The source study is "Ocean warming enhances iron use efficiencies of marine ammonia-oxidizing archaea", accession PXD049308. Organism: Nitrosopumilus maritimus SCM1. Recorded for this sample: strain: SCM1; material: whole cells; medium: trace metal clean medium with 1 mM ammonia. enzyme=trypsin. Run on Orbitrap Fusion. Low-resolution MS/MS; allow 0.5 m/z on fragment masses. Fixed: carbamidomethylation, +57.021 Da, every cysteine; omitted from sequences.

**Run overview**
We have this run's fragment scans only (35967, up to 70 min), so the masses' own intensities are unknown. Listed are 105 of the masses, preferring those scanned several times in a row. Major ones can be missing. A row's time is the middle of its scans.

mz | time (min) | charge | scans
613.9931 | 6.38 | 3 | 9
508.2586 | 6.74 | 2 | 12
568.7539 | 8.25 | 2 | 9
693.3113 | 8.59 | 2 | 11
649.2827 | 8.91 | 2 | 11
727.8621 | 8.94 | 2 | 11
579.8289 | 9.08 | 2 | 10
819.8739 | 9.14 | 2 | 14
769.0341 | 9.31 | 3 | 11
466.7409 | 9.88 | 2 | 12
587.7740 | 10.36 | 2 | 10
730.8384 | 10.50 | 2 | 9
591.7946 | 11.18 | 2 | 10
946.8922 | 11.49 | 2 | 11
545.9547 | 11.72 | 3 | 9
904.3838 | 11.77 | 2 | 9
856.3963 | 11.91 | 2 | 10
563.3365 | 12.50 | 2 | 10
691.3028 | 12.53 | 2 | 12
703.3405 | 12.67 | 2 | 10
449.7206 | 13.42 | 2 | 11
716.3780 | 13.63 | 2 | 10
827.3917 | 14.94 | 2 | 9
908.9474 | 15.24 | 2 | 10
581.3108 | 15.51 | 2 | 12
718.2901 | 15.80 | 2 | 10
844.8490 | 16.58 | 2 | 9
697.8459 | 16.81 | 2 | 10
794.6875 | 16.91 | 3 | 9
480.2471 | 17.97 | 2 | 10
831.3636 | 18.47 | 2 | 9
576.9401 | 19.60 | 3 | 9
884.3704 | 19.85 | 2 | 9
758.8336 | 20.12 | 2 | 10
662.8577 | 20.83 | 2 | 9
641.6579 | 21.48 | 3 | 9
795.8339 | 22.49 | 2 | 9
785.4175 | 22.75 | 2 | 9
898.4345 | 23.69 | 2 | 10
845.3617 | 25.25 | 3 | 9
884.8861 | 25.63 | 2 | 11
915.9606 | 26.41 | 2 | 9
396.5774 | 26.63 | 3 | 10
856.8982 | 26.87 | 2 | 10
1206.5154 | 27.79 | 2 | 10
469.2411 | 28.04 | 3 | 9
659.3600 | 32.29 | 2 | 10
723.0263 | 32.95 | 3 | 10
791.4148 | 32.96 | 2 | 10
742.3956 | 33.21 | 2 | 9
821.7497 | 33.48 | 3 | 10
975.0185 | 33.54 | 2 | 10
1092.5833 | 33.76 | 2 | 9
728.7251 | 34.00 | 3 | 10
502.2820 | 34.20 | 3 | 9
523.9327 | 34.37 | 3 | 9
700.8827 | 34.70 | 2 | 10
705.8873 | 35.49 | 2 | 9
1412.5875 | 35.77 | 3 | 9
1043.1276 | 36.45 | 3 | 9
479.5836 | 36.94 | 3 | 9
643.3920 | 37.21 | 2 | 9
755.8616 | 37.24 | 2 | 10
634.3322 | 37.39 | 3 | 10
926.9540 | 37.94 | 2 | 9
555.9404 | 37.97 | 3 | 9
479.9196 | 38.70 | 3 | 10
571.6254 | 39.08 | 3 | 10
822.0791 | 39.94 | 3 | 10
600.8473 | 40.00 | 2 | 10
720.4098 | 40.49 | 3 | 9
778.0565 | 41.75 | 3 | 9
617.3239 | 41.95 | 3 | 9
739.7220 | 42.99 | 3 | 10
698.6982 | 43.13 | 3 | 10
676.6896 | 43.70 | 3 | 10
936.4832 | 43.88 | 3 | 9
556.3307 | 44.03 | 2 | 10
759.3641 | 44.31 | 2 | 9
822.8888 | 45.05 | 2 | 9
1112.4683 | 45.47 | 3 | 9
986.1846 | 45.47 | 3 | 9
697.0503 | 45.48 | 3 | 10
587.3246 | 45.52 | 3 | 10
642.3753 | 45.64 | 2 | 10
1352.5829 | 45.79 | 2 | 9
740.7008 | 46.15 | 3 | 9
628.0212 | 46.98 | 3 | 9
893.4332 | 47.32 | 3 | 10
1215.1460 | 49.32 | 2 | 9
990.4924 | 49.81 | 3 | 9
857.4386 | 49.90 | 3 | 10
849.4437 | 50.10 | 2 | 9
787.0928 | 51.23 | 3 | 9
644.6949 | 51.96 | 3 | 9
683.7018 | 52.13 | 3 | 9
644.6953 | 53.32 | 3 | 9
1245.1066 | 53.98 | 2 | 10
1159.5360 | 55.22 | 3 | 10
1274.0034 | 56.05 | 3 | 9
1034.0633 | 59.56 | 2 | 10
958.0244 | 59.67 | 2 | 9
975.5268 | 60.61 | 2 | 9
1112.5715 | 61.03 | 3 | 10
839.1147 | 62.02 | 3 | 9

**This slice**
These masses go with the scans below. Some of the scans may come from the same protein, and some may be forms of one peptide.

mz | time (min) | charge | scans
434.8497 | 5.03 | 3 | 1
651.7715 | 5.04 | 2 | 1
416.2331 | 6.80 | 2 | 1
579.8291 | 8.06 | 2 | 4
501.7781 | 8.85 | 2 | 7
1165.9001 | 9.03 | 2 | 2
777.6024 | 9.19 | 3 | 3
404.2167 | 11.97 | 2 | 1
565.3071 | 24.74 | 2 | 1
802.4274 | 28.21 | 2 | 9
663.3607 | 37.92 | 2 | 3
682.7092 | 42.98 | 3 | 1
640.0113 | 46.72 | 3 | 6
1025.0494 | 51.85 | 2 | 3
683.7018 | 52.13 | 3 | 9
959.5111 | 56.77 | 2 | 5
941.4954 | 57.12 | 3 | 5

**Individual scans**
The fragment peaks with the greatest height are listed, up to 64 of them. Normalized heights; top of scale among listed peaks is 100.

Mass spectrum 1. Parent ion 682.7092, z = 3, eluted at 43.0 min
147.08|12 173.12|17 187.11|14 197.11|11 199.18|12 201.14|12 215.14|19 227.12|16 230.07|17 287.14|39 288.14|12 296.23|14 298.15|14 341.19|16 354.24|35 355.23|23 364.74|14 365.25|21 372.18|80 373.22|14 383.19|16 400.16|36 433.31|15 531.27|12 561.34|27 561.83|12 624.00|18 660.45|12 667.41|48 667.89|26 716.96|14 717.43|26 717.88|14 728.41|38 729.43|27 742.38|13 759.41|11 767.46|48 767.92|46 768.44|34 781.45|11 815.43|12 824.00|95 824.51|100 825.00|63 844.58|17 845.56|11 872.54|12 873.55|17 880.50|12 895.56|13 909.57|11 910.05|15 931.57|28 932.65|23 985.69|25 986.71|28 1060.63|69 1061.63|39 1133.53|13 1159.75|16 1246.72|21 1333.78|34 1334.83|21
Best hit: GGDGIITVSSVESALNIASKK
How sure: 0.99
Source protein: Nitrogen regulatory protein P-II (Nmar_1523, A9A4W5)
Peak labels: 147.08 -> y(1), 230.07 -> b(3), 287.14 -> b(4), 354.24 -> y(10)³⁺, 372.18 -> a(5), 400.16 -> b(5), 433.31 -> y(4), 531.27 -> y(10)²⁺, 624.00 -> y(12)²⁺, 660.45 -> y(6), 667.41 -> y(13)²⁺, 716.96 -> y(14)²⁺, 767.46 -> y(15)²⁺, 824.00 -> y(16)²⁺, 844.58 -> y(8), 845.56 -> y(8)+i, 880.50 -> y(17)²⁺, 931.57 -> y(9), 1060.63 -> y(10), 1061.63 -> y(10)+i, 1159.75 -> y(11), 1246.72 -> y(12), 1333.78 -> y(13), 1334.83 -> y(13)+i

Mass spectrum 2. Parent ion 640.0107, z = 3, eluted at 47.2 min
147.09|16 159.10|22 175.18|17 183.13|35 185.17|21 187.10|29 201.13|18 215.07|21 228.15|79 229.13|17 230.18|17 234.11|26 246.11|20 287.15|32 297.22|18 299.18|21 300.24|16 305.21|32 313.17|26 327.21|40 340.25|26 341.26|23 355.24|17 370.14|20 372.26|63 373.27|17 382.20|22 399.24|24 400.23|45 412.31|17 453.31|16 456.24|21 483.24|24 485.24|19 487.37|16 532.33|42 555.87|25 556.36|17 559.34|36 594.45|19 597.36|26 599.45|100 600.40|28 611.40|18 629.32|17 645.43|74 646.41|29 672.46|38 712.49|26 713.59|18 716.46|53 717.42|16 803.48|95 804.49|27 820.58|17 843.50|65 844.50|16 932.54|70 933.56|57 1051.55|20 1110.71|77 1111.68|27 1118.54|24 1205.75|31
Compared with scan 1, this peptide measures about 128.10 Da lighter. Recurring here: that scan's b(4), b(5) and y(1). Moved by the same mass: scan 1's y(4) to 305.21 (y(3) here), y(6) to 532.33 (y(5) here), y(8) to 716.46 (y(7) here), y(9) to 803.48 (y(8) here), y(10) to 932.54 (y(9) here).
Best hit: GGDGIITVSSVESALNIASK
How sure: 0.99
Source protein: Nitrogen regulatory protein P-II (Nmar_1523, A9A4W5)
Peak labels: 147.09 -> y(1), 234.11 -> y(2), 287.15 -> b(4), 305.21 -> y(3), 372.26 -> a(5), 382.20 -> b(5)-H2O, 400.23 -> b(5), 532.33 -> y(5), 594.45 -> y(12)-H2O²⁺, 645.43 -> y(6), 646.41 -> y(6)+i, 716.46 -> y(7), 717.42 -> y(7)+i, 803.48 -> y(8), 804.49 -> y(8)+i, 932.54 -> y(9), 1118.54 -> y(11), 1205.75 -> y(12)

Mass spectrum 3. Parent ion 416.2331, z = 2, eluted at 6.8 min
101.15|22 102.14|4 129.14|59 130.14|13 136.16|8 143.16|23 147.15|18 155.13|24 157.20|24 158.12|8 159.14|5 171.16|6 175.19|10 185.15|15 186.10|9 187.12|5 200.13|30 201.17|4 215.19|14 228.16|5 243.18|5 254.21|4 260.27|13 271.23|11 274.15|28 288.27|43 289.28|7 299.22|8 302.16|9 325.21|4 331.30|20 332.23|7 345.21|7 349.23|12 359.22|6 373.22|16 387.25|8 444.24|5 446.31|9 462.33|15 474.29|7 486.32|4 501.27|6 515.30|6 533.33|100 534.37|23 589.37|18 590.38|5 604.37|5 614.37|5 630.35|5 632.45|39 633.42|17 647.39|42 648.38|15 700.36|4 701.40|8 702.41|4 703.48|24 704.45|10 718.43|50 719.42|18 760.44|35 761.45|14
Best hit: AGAVSDAIK
How sure: 0.99
Source protein: Nitrogen regulatory protein P-II (Nmar_1523, A9A4W5)
Peak labels: 101.15 -> a(2), 129.14 -> b(2), 147.15 -> y(1), 200.13 -> b(3), 243.18 -> y(2)-NH3, 260.27 -> y(2), 271.23 -> a(4), 299.22 -> b(4), 331.30 -> y(3), 446.31 -> y(4), 501.27 -> b(6), 515.30 -> y(5)-H2O, 533.33 -> y(5), 534.37 -> y(5)+i, 614.37 -> y(6)-H2O, 632.45 -> y(6), 633.42 -> y(6)+i, 703.48 -> y(7), 704.45 -> y(7)+i, 760.44 -> y(8), 761.45 -> y(8)+i

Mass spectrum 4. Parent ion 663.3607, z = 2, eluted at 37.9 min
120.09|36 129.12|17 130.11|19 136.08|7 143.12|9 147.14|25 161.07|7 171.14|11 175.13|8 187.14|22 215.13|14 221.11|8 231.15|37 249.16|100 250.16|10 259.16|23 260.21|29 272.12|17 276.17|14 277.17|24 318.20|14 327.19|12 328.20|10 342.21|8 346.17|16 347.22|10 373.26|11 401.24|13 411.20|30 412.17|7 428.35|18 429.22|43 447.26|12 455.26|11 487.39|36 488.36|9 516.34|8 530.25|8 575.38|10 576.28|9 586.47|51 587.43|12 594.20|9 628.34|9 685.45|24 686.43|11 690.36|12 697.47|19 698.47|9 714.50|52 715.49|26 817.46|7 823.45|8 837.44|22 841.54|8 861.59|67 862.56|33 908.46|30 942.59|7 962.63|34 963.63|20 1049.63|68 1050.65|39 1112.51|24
Best hit: EFSTFQVNLLK
How sure: 0.99
Source protein: Uncharacterized protein (Nmar_1445, A9A3S9)
Peak labels: 120.09 -> imm(F), 129.12 -> y(1)-H2O, 130.11 -> y(1)-NH3, 147.14 -> y(1), 249.16 -> a(2), 259.16 -> b(2)-H2O, 260.21 -> y(2), 277.17 -> b(2), 346.17 -> b(3)-H2O, 373.26 -> y(3), 447.26 -> b(4)-H2O, 487.39 -> y(4), 488.36 -> y(4)+i, 516.34 -> y(9)-H2O²⁺, 586.47 -> y(5), 587.43 -> y(5)+i, 697.47 -> y(6)-NH3, 698.47 -> y(6)-NH3+i, 714.50 -> y(6), 715.49 -> y(6)+i, 861.59 -> y(7), 862.56 -> y(7)+i, 962.63 -> y(8), 963.63 -> y(8)+i, 1049.63 -> y(9), 1050.65 -> y(9)+i

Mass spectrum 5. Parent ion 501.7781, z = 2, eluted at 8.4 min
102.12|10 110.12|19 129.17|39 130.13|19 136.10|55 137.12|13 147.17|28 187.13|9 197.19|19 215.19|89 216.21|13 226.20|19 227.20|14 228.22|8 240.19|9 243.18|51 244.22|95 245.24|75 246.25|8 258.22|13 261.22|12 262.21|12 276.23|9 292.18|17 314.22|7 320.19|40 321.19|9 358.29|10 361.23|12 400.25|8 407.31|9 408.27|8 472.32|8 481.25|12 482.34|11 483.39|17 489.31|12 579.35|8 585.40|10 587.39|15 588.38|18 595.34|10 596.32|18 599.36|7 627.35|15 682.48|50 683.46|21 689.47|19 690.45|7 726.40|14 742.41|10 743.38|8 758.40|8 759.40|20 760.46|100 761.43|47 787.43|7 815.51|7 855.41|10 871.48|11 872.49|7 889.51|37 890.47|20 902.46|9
Best hit: IEATVQVDK
How sure: 0.99
Source protein: Nitrogen regulatory protein P-II (Nmar_1523, A9A4W5)
Peak labels: 129.17 -> y(1)-H2O, 147.17 -> y(1), 215.19 -> a(2), 243.18 -> b(2), 262.21 -> y(2), 314.22 -> b(3), 361.23 -> y(3), 472.32 -> y(4)-NH3, 489.31 -> y(4), 588.38 -> y(5), 689.47 -> y(6), 690.45 -> y(6)+i, 742.41 -> y(7)-H2O, 760.46 -> y(7), 761.43 -> y(7)+i, 871.48 -> y(8)-H2O, 889.51 -> y(8), 890.47 -> y(8)+i

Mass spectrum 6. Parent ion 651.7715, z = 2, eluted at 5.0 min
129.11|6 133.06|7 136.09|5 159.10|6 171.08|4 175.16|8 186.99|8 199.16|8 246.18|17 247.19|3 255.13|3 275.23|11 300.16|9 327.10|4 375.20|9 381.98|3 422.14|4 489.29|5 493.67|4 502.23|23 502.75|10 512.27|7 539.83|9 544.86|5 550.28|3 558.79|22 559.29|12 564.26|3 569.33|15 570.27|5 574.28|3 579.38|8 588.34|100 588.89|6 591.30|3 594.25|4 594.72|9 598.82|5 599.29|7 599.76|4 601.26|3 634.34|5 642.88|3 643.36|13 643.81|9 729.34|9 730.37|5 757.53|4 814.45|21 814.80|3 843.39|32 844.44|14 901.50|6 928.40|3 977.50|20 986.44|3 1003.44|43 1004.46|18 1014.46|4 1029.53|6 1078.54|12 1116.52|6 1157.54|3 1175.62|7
Best hit: DALCNCGHEAR
How sure: 0.99
Source protein: Uncharacterized protein (Nmar_1445, A9A3S9)
Peak labels: 159.10 -> a(2), 175.16 -> y(1), 186.99 -> b(2), 246.18 -> y(2), 300.16 -> b(3), 375.20 -> y(3), 502.23 -> y(8)²⁺, 512.27 -> y(4), 558.79 -> y(9)²⁺, 569.33 -> y(5), 570.27 -> y(5)+i, 574.28 -> b(5), 594.72 -> y(10)²⁺, 642.88 -> precursor-H2O²⁺, 729.34 -> y(6), 730.37 -> y(6)+i, 843.39 -> y(7), 844.44 -> y(7)+i, 928.40 -> b(8), 986.44 -> y(8)-NH3, 1003.44 -> y(8), 1004.46 -> y(8)+i, 1116.52 -> y(9)

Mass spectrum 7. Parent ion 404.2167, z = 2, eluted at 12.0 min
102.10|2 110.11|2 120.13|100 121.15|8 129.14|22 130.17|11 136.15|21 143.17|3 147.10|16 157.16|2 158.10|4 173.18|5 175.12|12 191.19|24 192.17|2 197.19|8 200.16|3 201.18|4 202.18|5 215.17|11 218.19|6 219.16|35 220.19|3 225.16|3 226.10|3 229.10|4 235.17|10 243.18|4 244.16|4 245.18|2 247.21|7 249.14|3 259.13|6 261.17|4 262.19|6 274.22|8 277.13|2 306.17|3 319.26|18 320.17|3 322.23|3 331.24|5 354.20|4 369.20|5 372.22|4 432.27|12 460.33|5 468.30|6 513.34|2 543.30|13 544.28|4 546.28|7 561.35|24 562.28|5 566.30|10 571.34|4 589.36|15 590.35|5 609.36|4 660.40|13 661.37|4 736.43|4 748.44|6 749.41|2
Best hit: FVEIGDK
How sure: 0.99
Source protein: Uncharacterized protein (Nmar_1445, A9A3S9)
Peak labels: 129.14 -> y(1)-H2O, 147.10 -> y(1), 219.16 -> a(2), 229.10 -> b(2)-H2O, 244.16 -> y(2)-H2O, 247.21 -> b(2), 262.19 -> y(2), 319.26 -> y(3), 432.27 -> y(4), 543.30 -> y(5)-H2O, 546.28 -> b(5), 561.35 -> y(5), 562.28 -> y(5)+i, 660.40 -> y(6), 661.37 -> b(6)

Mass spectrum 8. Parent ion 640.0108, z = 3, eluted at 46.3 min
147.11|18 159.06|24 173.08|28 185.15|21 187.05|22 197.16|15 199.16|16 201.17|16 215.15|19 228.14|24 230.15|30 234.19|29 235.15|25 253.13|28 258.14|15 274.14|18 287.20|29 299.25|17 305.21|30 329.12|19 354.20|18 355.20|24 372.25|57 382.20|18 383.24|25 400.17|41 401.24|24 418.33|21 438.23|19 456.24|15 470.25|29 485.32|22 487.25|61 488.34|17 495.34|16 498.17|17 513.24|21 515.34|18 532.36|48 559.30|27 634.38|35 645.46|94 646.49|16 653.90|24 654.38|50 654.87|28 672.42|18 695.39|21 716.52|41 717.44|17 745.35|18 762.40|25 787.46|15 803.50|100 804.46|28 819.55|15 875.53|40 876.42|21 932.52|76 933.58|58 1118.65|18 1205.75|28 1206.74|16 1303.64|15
Same precursor as scan 2. The peaks in common include that scan's y(3), y(5), y(6), y(7), y(8), y(9), y(11) and y(12).
Best hit: GGDGIITVSSVESALNIASK
How sure: 0.99
Source protein: Nitrogen regulatory protein P-II (Nmar_1523, A9A4W5)
Peak labels: 147.11 -> y(1), 230.15 -> b(3), 234.19 -> y(2), 287.20 -> b(4) or y(3)-H2O, 305.21 -> y(3), 372.25 -> a(5), 382.20 -> b(5)-H2O, 400.17 -> b(5), 418.33 -> y(4), 495.34 -> b(6)-H2O, 513.24 -> b(6), 515.34 -> y(5)-NH3, 532.36 -> y(5), 634.38 -> precursor-H2O³⁺, 645.46 -> y(6), 646.49 -> y(6)+i, 695.39 -> b(8)-H2O, 716.52 -> y(7), 717.44 -> y(7)+i, 803.50 -> y(8), 804.46 -> y(8)+i, 932.52 -> y(9), 933.58 -> y(9)+i, 1118.65 -> y(11), 1205.75 -> y(12), 1206.74 -> y(12)+i

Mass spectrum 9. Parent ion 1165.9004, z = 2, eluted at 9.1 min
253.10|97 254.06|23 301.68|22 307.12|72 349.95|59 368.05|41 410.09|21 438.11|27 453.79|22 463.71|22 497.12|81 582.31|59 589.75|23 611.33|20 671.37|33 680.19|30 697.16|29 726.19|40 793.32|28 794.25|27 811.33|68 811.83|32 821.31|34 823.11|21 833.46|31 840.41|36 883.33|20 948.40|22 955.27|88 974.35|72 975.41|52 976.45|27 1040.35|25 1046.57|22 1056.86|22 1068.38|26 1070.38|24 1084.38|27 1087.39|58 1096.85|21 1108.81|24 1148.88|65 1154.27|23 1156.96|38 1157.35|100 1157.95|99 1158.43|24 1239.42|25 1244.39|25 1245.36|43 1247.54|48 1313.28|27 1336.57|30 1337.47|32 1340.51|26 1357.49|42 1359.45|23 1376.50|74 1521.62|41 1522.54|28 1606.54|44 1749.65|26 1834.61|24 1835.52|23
Best hit: DHDENDNDECLYNDCDCK
How sure: 0.99
Source protein: Uncharacterized protein (Nmar_1445, A9A3S9)
Peak labels: 253.10 -> b(2), 307.12 -> y(2), 368.05 -> b(3), 497.12 -> b(4), 582.31 -> y(4), 611.33 -> b(5), 697.16 -> y(5), 726.19 -> b(6), 793.32 -> y(6)-H2O, 811.33 -> y(6), 823.11 -> b(7)-NH3, 840.41 -> b(7), 955.27 -> b(8), 974.35 -> y(7), 975.41 -> y(7)+i, 1040.35 -> y(16)²⁺, 1070.38 -> y(8)-NH3, 1084.38 -> b(9), 1087.39 -> y(8), 1156.96 -> precursor-H2O²⁺, 1244.39 -> b(10), 1247.54 -> y(9), 1340.51 -> b(11)-NH3, 1357.49 -> b(11), 1359.45 -> y(10)-NH3, 1376.50 -> y(10), 1749.65 -> b(14), 1834.61 -> y(14), 1835.52 -> y(14)+i

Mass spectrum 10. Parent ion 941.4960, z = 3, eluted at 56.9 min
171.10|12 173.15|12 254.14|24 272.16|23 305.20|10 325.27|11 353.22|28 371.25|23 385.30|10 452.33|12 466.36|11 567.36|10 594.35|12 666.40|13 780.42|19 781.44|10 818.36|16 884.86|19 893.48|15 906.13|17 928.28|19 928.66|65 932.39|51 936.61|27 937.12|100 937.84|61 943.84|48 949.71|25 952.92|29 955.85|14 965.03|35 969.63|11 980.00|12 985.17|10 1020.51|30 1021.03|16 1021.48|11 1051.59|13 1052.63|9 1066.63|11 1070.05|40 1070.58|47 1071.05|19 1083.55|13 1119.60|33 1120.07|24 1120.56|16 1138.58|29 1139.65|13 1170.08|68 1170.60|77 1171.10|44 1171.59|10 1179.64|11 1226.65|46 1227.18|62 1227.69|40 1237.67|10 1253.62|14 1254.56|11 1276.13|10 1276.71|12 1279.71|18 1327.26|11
Best hit: VATVITVVDDSEVEKVSSAIADAAFTGK
How sure: 0.99
Source protein: Nitrogen regulatory protein P-II (Nmar_1523, A9A4W5)
Peak labels: 171.10 -> b(2), 254.14 -> b(3)-H2O, 272.16 -> b(3), 305.20 -> y(3), 353.22 -> b(4)-H2O, 371.25 -> b(4), 452.33 -> y(4), 466.36 -> b(5)-H2O, 567.36 -> b(6)-H2O, 594.35 -> y(6), 666.40 -> b(7)-H2O, 780.42 -> y(8), 781.44 -> y(8)+i, 818.36 -> y(24)³⁺, 893.48 -> y(9), 1020.51 -> y(20)²⁺, 1051.59 -> y(11), 1052.63 -> y(11)+i, 1070.05 -> y(21)²⁺, 1119.60 -> y(22)²⁺, 1138.58 -> y(12), 1139.65 -> y(12)+i, 1170.08 -> y(23)²⁺, 1226.65 -> y(24)²⁺, 1237.67 -> y(13), 1276.13 -> y(25)²⁺

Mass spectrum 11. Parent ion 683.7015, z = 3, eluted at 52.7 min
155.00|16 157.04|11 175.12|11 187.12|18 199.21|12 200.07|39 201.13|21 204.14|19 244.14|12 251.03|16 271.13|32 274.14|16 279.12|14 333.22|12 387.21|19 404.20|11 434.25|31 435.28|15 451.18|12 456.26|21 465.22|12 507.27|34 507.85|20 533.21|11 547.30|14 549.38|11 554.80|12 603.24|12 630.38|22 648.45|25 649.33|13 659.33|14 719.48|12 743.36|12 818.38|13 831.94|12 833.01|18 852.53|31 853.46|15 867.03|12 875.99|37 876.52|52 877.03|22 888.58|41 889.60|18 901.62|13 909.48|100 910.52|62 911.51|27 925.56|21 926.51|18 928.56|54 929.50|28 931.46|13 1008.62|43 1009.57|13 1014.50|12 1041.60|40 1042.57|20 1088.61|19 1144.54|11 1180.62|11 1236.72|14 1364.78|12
Best hit: AGAVSDAIKDIVGGFTITEGK
How sure: 0.99
Source protein: Nitrogen regulatory protein P-II (Nmar_1523, A9A4W5)
Peak labels: 187.12 -> y(2)-NH3, 200.07 -> b(3), 204.14 -> y(2), 333.22 -> y(3), 434.25 -> y(4), 547.30 -> y(5), 630.38 -> y(6)-H2O, 648.45 -> y(6), 649.33 -> y(6)+i, 852.53 -> y(8), 853.46 -> y(8)+i, 867.03 -> y(17)-H2O²⁺, 875.99 -> y(17)²⁺, 909.48 -> y(9), 910.52 -> y(9)+i, 925.56 -> y(18)²⁺, 928.56 -> b(10), 929.50 -> b(10)+i, 1008.62 -> y(10), 1009.57 -> y(10)+i, 1041.60 -> b(11), 1042.57 -> b(11)+i, 1180.62 -> b(13)-NH3, 1236.72 -> y(12), 1364.78 -> y(13)

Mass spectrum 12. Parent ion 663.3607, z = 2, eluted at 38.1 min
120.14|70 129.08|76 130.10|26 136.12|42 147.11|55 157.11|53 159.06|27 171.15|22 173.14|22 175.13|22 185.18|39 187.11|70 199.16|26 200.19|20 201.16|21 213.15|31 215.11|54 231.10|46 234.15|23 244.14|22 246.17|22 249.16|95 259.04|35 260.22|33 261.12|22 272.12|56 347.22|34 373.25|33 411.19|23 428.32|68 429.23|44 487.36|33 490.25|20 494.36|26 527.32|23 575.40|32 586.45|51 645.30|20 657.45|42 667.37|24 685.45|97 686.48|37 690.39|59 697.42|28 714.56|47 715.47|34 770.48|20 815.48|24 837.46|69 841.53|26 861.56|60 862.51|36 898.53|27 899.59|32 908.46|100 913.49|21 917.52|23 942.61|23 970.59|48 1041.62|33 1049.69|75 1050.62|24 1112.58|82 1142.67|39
The same precursor as scan 4 and at about the same time. Recurring here: that scan's y(1), y(3), y(4), y(5), y(6), y(7) and y(9).
Best hit: EFSTFQVNLLK
How sure: 0.99
Source protein: Uncharacterized protein (Nmar_1445, A9A3S9)
Peak labels: 120.14 -> imm(F), 147.11 -> y(1), 249.16 -> a(2), 373.25 -> y(3), 487.36 -> y(4), 586.45 -> y(5), 697.42 -> y(6)-NH3, 714.56 -> y(6), 861.56 -> y(7), 862.51 -> y(7)+i, 1049.69 -> y(9), 1050.62 -> y(9)+i

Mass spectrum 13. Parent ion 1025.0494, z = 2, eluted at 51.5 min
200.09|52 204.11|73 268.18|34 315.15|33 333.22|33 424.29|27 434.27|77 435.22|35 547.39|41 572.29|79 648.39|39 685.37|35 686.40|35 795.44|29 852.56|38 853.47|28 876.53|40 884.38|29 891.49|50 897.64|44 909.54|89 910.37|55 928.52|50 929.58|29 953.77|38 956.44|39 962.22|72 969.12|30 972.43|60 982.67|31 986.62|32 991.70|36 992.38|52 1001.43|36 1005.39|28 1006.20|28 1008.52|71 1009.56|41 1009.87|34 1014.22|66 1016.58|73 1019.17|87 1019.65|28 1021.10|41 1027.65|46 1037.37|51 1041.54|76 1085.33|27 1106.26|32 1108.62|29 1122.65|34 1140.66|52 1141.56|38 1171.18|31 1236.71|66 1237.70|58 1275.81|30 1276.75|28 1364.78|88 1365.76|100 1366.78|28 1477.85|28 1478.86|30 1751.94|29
Same neutral mass as scan 11, in a different charge state. Shared peaks include scan 11's y(4), y(5), y(6), y(8), y(9), y(10), y(12) and y(13).
Best hit: AGAVSDAIKDIVGGFTITEGK
How sure: 0.99
Source protein: Nitrogen regulatory protein P-II (Nmar_1523, A9A4W5)
Peak labels: 200.09 -> b(3), 204.11 -> y(2), 333.22 -> y(3), 434.27 -> y(4), 547.39 -> y(5), 572.29 -> b(7), 648.39 -> y(6), 685.37 -> b(8), 795.44 -> y(7) or b(9)-H2O, 852.56 -> y(8), 909.54 -> y(9), 910.37 -> y(9)+i, 928.52 -> b(10), 929.58 -> b(10)+i, 1008.52 -> y(10), 1009.56 -> y(10)+i, 1041.54 -> b(11), 1122.65 -> b(12)-H2O, 1140.66 -> b(12), 1141.56 -> b(12)+i, 1236.71 -> y(12), 1237.70 -> y(12)+i, 1364.78 -> y(13), 1477.85 -> y(14), 1478.86 -> y(14)+i

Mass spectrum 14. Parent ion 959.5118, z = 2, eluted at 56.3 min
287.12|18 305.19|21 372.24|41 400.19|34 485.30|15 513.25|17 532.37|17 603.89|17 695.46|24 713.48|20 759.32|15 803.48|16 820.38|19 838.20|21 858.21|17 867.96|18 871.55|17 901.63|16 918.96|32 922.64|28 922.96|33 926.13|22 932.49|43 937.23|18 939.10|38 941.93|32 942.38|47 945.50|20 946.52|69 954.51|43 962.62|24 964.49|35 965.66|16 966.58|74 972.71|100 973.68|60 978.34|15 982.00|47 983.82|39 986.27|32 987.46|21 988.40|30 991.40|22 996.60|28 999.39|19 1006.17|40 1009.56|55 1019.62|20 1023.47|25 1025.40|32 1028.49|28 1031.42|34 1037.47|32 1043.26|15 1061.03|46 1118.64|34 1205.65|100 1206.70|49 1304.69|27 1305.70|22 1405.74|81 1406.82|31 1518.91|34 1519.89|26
Same neutral mass as scan 2, at another charge, but 9 min later. Shared peaks include that scan's b(4), b(5), y(3), y(5), y(8), y(9), y(11) and y(12).
Best hit: GGDGIITVSSVESALNIASK
How sure: 0.99
Source protein: Nitrogen regulatory protein P-II (Nmar_1523, A9A4W5)
Peak labels: 287.12 -> b(4), 305.19 -> y(3), 400.19 -> b(5), 485.30 -> a(6), 513.25 -> b(6), 532.37 -> y(5), 695.46 -> b(8)-H2O, 713.48 -> b(8), 803.48 -> y(8), 932.49 -> y(9), 1031.42 -> y(10), 1118.64 -> y(11), 1205.65 -> y(12), 1206.70 -> y(12)+i, 1304.69 -> y(13), 1305.70 -> y(13)+i, 1405.74 -> y(14), 1406.82 -> y(14)+i, 1518.91 -> y(15), 1519.89 -> y(15)+i

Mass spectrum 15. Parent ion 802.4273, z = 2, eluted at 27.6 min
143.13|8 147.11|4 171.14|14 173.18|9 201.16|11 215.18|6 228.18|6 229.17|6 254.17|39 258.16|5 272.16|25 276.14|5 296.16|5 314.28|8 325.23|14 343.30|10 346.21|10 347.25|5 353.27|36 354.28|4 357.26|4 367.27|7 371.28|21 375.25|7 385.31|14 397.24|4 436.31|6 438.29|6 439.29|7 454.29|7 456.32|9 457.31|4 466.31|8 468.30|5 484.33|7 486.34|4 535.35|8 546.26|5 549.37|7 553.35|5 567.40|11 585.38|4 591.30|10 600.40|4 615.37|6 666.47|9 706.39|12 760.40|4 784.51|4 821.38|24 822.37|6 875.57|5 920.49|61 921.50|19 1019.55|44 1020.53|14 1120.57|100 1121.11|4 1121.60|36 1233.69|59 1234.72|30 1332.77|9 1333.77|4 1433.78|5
Relative to scan 10, this peptide measures about 1218.63 Da lighter. The peaks in common include that scan's b(2), b(3) and b(4).
Best hit: VATVITVVDDSEVEK
How sure: 0.99
Source protein: Nitrogen regulatory protein P-II (Nmar_1523, A9A4W5)
Peak labels: 143.13 -> a(2), 147.11 -> y(1), 171.14 -> b(2), 254.17 -> b(3)-H2O, 258.16 -> y(2)-H2O, 272.16 -> b(3), 276.14 -> y(2), 343.30 -> a(4), 353.27 -> b(4)-H2O, 357.26 -> y(3)-H2O, 371.28 -> b(4), 375.25 -> y(3), 456.32 -> a(5), 466.31 -> b(5)-H2O, 484.33 -> b(5), 486.34 -> y(4)-H2O, 567.40 -> b(6)-H2O, 585.38 -> b(6), 591.30 -> y(5), 666.47 -> b(7)-H2O, 706.39 -> y(6), 821.38 -> y(7), 822.37 -> y(7)+i, 920.49 -> y(8), 921.50 -> y(8)+i, 1019.55 -> y(9), 1020.53 -> y(9)+i, 1120.57 -> y(10), 1233.69 -> y(11), 1234.72 -> y(11)+i, 1332.77 -> y(12), 1333.77 -> y(12)+i, 1433.78 -> y(13)

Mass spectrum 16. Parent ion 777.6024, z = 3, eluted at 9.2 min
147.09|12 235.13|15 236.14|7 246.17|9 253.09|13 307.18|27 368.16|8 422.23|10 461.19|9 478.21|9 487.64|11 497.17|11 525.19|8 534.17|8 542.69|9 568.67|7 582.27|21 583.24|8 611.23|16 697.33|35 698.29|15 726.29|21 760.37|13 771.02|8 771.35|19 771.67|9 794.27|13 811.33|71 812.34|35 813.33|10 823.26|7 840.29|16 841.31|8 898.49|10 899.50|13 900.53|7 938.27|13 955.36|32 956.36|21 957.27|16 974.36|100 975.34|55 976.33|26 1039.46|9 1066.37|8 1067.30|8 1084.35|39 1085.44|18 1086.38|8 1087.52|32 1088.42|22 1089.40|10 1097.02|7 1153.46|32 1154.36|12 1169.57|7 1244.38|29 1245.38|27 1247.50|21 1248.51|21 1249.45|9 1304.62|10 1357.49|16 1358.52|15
The same neutral mass as scan 9, in a different charge state and at about the same time. The peaks in common include scan 9's b(11), y(2), y(4), y(5), y(6), y(7), y(8) and y(9).
Best hit: DHDENDNDECLYNDCDCK
How sure: 0.99
Source protein: Uncharacterized protein (Nmar_1445, A9A3S9)
Peak labels: 147.09 -> y(1), 235.13 -> b(2)-H2O, 253.09 -> b(2), 307.18 -> y(2), 368.16 -> b(3), 422.23 -> y(3), 478.21 -> b(8)²⁺, 487.64 -> y(7)²⁺, 497.17 -> b(4), 542.69 -> b(9)²⁺, 582.27 -> y(4), 611.23 -> b(5), 697.33 -> y(5), 726.29 -> b(6), 771.67 -> precursor-H2O³⁺, 794.27 -> y(6)-NH3 or y(12)-H2O²⁺, 811.33 -> y(6), 812.34 -> y(6)+i, 823.26 -> b(7)-NH3, 840.29 -> b(7), 841.31 -> b(7)+i, 938.27 -> b(8)-NH3, 955.36 -> b(8) or b(15)²⁺, 974.36 -> y(7), 975.34 -> y(7)+i, 1066.37 -> b(9)-H2O, 1084.35 -> b(9), 1085.44 -> b(9)+i, 1087.52 -> y(8), 1088.42 -> y(8)+i, 1244.38 -> b(10), 1245.38 -> b(10)+i, 1247.50 -> y(9), 1248.51 -> y(9)+i, 1357.49 -> b(11), 1358.52 -> b(11)+i

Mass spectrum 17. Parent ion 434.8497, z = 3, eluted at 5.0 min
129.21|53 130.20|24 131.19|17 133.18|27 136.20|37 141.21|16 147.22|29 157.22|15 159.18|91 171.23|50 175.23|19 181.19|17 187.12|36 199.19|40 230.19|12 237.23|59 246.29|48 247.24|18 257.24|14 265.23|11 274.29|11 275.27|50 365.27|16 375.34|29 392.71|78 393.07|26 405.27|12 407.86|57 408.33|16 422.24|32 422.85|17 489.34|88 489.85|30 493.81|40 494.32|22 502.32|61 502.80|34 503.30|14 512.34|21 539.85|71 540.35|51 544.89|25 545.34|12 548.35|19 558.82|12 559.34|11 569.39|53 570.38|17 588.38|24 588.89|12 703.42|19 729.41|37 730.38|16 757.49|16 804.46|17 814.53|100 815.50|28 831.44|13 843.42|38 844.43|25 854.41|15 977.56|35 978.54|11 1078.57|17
The same neutral mass as scan 6, in a different charge state and at about the same time. Shared peaks include that scan's y(2), y(3), y(4), y(5), y(6), y(7), y(8)²⁺ and y(9)²⁺.
Best hit: DALCNCGHEAR
How sure: 0.99
Source protein: Uncharacterized protein (Nmar_1445, A9A3S9)
Peak labels: 157.22 -> y(1)-H2O, 159.18 -> a(2), 175.23 -> y(1), 187.12 -> b(2), 246.29 -> y(2), 365.27 -> y(6)²⁺, 375.34 -> y(3), 422.24 -> y(7)²⁺, 494.32 -> y(4)-H2O, 502.32 -> y(8)²⁺, 512.34 -> y(4), 558.82 -> y(9)²⁺, 569.39 -> y(5), 570.38 -> y(5)+i, 729.41 -> y(6), 730.38 -> y(6)+i, 843.42 -> y(7), 844.43 -> y(7)+i

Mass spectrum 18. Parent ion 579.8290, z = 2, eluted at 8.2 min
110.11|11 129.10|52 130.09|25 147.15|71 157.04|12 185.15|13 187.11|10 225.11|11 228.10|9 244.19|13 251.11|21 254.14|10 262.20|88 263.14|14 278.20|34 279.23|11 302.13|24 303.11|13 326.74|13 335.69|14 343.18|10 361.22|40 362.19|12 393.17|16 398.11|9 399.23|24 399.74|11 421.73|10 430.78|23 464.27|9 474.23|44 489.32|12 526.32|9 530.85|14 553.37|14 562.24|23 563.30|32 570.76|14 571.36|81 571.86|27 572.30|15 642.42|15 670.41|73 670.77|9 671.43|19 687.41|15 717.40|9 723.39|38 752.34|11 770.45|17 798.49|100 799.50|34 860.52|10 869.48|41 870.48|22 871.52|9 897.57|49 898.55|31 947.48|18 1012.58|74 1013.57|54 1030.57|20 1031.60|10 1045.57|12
Against scan 5, this peptide measures about 156.10 Da heavier. The peaks in common include scan 5's y(1), y(2), y(3) and y(4). Shifted by that mass: that scan's b(2) to 399.23 (b(3) here).
Best hit: RIEATVQVDK
How sure: 0.99
Source protein: Nitrogen regulatory protein P-II (Nmar_1523, A9A4W5)
Peak labels: 129.10 -> a(1) or y(1)-H2O, 147.15 -> y(1), 244.19 -> y(2)-H2O, 262.20 -> y(2), 361.22 -> y(3), 362.19 -> y(3)+i, 399.23 -> b(3), 489.32 -> y(4), 553.37 -> b(5)-H2O, 570.76 -> precursor-H2O²⁺, 642.42 -> a(6), 670.41 -> b(6), 770.45 -> a(7), 798.49 -> b(7), 799.50 -> b(7)+i, 897.57 -> b(8), 898.55 -> b(8)+i, 1012.58 -> b(9), 1013.57 -> b(9)+i

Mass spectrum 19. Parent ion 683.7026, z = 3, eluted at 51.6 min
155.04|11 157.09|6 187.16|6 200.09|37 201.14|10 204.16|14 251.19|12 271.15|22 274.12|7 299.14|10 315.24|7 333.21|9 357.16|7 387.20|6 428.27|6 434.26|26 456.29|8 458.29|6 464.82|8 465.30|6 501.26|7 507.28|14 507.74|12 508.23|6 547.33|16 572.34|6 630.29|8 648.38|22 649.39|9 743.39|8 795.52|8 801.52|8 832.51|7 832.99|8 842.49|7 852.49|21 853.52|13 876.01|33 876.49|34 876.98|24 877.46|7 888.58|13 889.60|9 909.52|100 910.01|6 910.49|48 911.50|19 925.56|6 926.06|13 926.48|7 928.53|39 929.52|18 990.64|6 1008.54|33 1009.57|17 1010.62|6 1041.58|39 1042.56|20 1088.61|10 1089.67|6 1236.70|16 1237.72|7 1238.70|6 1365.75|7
The same neutral mass as scan 13, at another charge and at about the same time. Shared peaks include that scan's y(3), y(4), y(5), y(6), y(8), y(9), y(10) and y(12).
Best hit: AGAVSDAIKDIVGGFTITEGK
How sure: 0.99
Source protein: Nitrogen regulatory protein P-II (Nmar_1523, A9A4W5)
Peak labels: 187.16 -> y(2)-NH3, 200.09 -> b(3), 204.16 -> y(2), 251.19 -> b(6)²⁺, 271.15 -> a(4), 274.12 -> y(5)²⁺, 299.14 -> b(4), 315.24 -> y(3)-H2O, 333.21 -> y(3), 434.26 -> y(4), 464.82 -> b(10)²⁺, 501.26 -> b(6), 547.33 -> y(5), 572.34 -> b(7), 630.29 -> y(6)-H2O, 648.38 -> y(6), 649.39 -> y(6)+i, 832.51 -> y(16)²⁺, 852.49 -> y(8), 853.52 -> y(8)+i, 876.01 -> y(17)²⁺, 909.52 -> y(9), 925.56 -> y(18)²⁺, 928.53 -> b(10), 929.52 -> b(10)+i, 990.64 -> y(10)-H2O, 1008.54 -> y(10), 1009.57 -> y(10)+i, 1041.58 -> b(11), 1042.56 -> b(11)+i, 1236.70 -> y(12), 1237.72 -> y(12)+i

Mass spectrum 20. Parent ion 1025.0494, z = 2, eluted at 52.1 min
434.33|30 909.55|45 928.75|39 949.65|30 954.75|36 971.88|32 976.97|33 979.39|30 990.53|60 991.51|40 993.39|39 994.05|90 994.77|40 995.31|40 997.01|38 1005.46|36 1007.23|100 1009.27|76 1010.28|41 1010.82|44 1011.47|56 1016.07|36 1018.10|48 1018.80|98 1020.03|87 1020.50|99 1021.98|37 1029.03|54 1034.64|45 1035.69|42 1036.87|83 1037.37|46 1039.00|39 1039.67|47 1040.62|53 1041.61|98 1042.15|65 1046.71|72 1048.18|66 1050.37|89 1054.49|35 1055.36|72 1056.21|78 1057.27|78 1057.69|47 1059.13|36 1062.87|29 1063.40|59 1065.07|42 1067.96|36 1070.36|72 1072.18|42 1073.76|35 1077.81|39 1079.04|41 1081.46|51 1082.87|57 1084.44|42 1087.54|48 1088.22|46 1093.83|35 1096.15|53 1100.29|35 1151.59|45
The same precursor as scan 13. The peaks in common include that scan's b(11), y(4) and y(9).
Best hit: AGAVSDAIKDIVGGFTITEGK
How sure: 0.60
Source protein: Nitrogen regulatory protein P-II (Nmar_1523, A9A4W5), if the peptide is right
Peak labels: 434.33 -> y(4), 909.55 -> y(9), 1016.07 -> precursor-H2O²⁺, 1041.61 -> b(11)

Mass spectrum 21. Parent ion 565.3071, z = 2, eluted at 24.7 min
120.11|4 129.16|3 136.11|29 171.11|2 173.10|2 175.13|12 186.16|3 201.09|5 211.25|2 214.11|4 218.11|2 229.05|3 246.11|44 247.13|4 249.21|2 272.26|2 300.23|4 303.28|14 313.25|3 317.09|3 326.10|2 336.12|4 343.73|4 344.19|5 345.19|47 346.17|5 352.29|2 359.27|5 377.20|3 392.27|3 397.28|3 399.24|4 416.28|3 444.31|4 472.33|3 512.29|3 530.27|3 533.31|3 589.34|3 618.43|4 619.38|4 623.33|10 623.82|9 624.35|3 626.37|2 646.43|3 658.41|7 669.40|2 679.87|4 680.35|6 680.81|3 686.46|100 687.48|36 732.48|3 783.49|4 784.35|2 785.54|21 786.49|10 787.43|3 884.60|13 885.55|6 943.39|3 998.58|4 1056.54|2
Best hit: MNVVPLVSDR
How sure: 0.99
Source protein: Uncharacterized protein (Nmar_1445, A9A3S9)
Peak labels: 175.13 -> y(1), 218.11 -> a(2), 229.05 -> b(2)-NH3, 246.11 -> b(2), 343.73 -> y(6)²⁺, 345.19 -> b(3), 359.27 -> y(3)-H2O, 377.20 -> y(3), 416.28 -> a(4), 444.31 -> b(4), 589.34 -> y(5), 626.37 -> a(6), 669.40 -> y(6)-NH3, 686.46 -> y(6), 687.48 -> y(6)+i, 785.54 -> y(7), 786.49 -> y(7)+i, 884.60 -> y(8), 885.55 -> y(8)+i, 998.58 -> y(9)

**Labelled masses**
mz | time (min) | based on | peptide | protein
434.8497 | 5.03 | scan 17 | DALCNCGHEAR | Uncharacterized protein (A9A3S9)
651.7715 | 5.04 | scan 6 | DALCNCGHEAR | Uncharacterized protein (A9A3S9)
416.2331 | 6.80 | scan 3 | AGAVSDAIK | Nitrogen regulatory protein P-II (A9A4W5)
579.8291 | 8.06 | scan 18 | RIEATVQVDK | Nitrogen regulatory protein P-II (A9A4W5)
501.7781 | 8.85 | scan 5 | IEATVQVDK | Nitrogen regulatory protein P-II (A9A4W5)
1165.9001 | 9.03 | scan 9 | DHDENDNDECLYNDCDCK | Uncharacterized protein (A9A3S9)
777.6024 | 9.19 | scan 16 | DHDENDNDECLYNDCDCK | Uncharacterized protein (A9A3S9)
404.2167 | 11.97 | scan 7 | FVEIGDK | Uncharacterized protein (A9A3S9)
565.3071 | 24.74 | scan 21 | MNVVPLVSDR | Uncharacterized protein (A9A3S9)
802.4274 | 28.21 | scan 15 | VATVITVVDDSEVEK | Nitrogen regulatory protein P-II (A9A4W5)
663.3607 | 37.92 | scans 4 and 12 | EFSTFQVNLLK | Uncharacterized protein (A9A3S9)
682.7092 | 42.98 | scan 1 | GGDGIITVSSVESALNIASKK | Nitrogen regulatory protein P-II (A9A4W5)
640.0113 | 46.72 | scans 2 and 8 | GGDGIITVSSVESALNIASK | Nitrogen regulatory protein P-II (A9A4W5)
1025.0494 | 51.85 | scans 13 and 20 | AGAVSDAIKDIVGGFTITEGK | Nitrogen regulatory protein P-II (A9A4W5)
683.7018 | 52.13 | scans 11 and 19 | AGAVSDAIKDIVGGFTITEGK | Nitrogen regulatory protein P-II (A9A4W5)
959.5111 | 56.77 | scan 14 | GGDGIITVSSVESALNIASK | Nitrogen regulatory protein P-II (A9A4W5)
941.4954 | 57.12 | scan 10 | VATVITVVDDSEVEKVSSAIADAAFTGK | Nitrogen regulatory protein P-II (A9A4W5)

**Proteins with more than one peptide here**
- Scans 1, 2, 3, 5, 8, 10, 11, 13, 14, 15, 18 and 19: 8 peptides of Nitrogen regulatory protein P-II (Nmar_1523, A9A4W5). These scans cover residues 5-35 and 61-109 of its 115 residues. Scan 20 may belong here too.
- Scans 4, 6, 7, 9, 12, 16, 17 and 21: 5 peptides of Uncharacterized protein (Nmar_1445, A9A3S9). These scans cover residues 22-31, 54-60 and 117-156 of its 192 residues.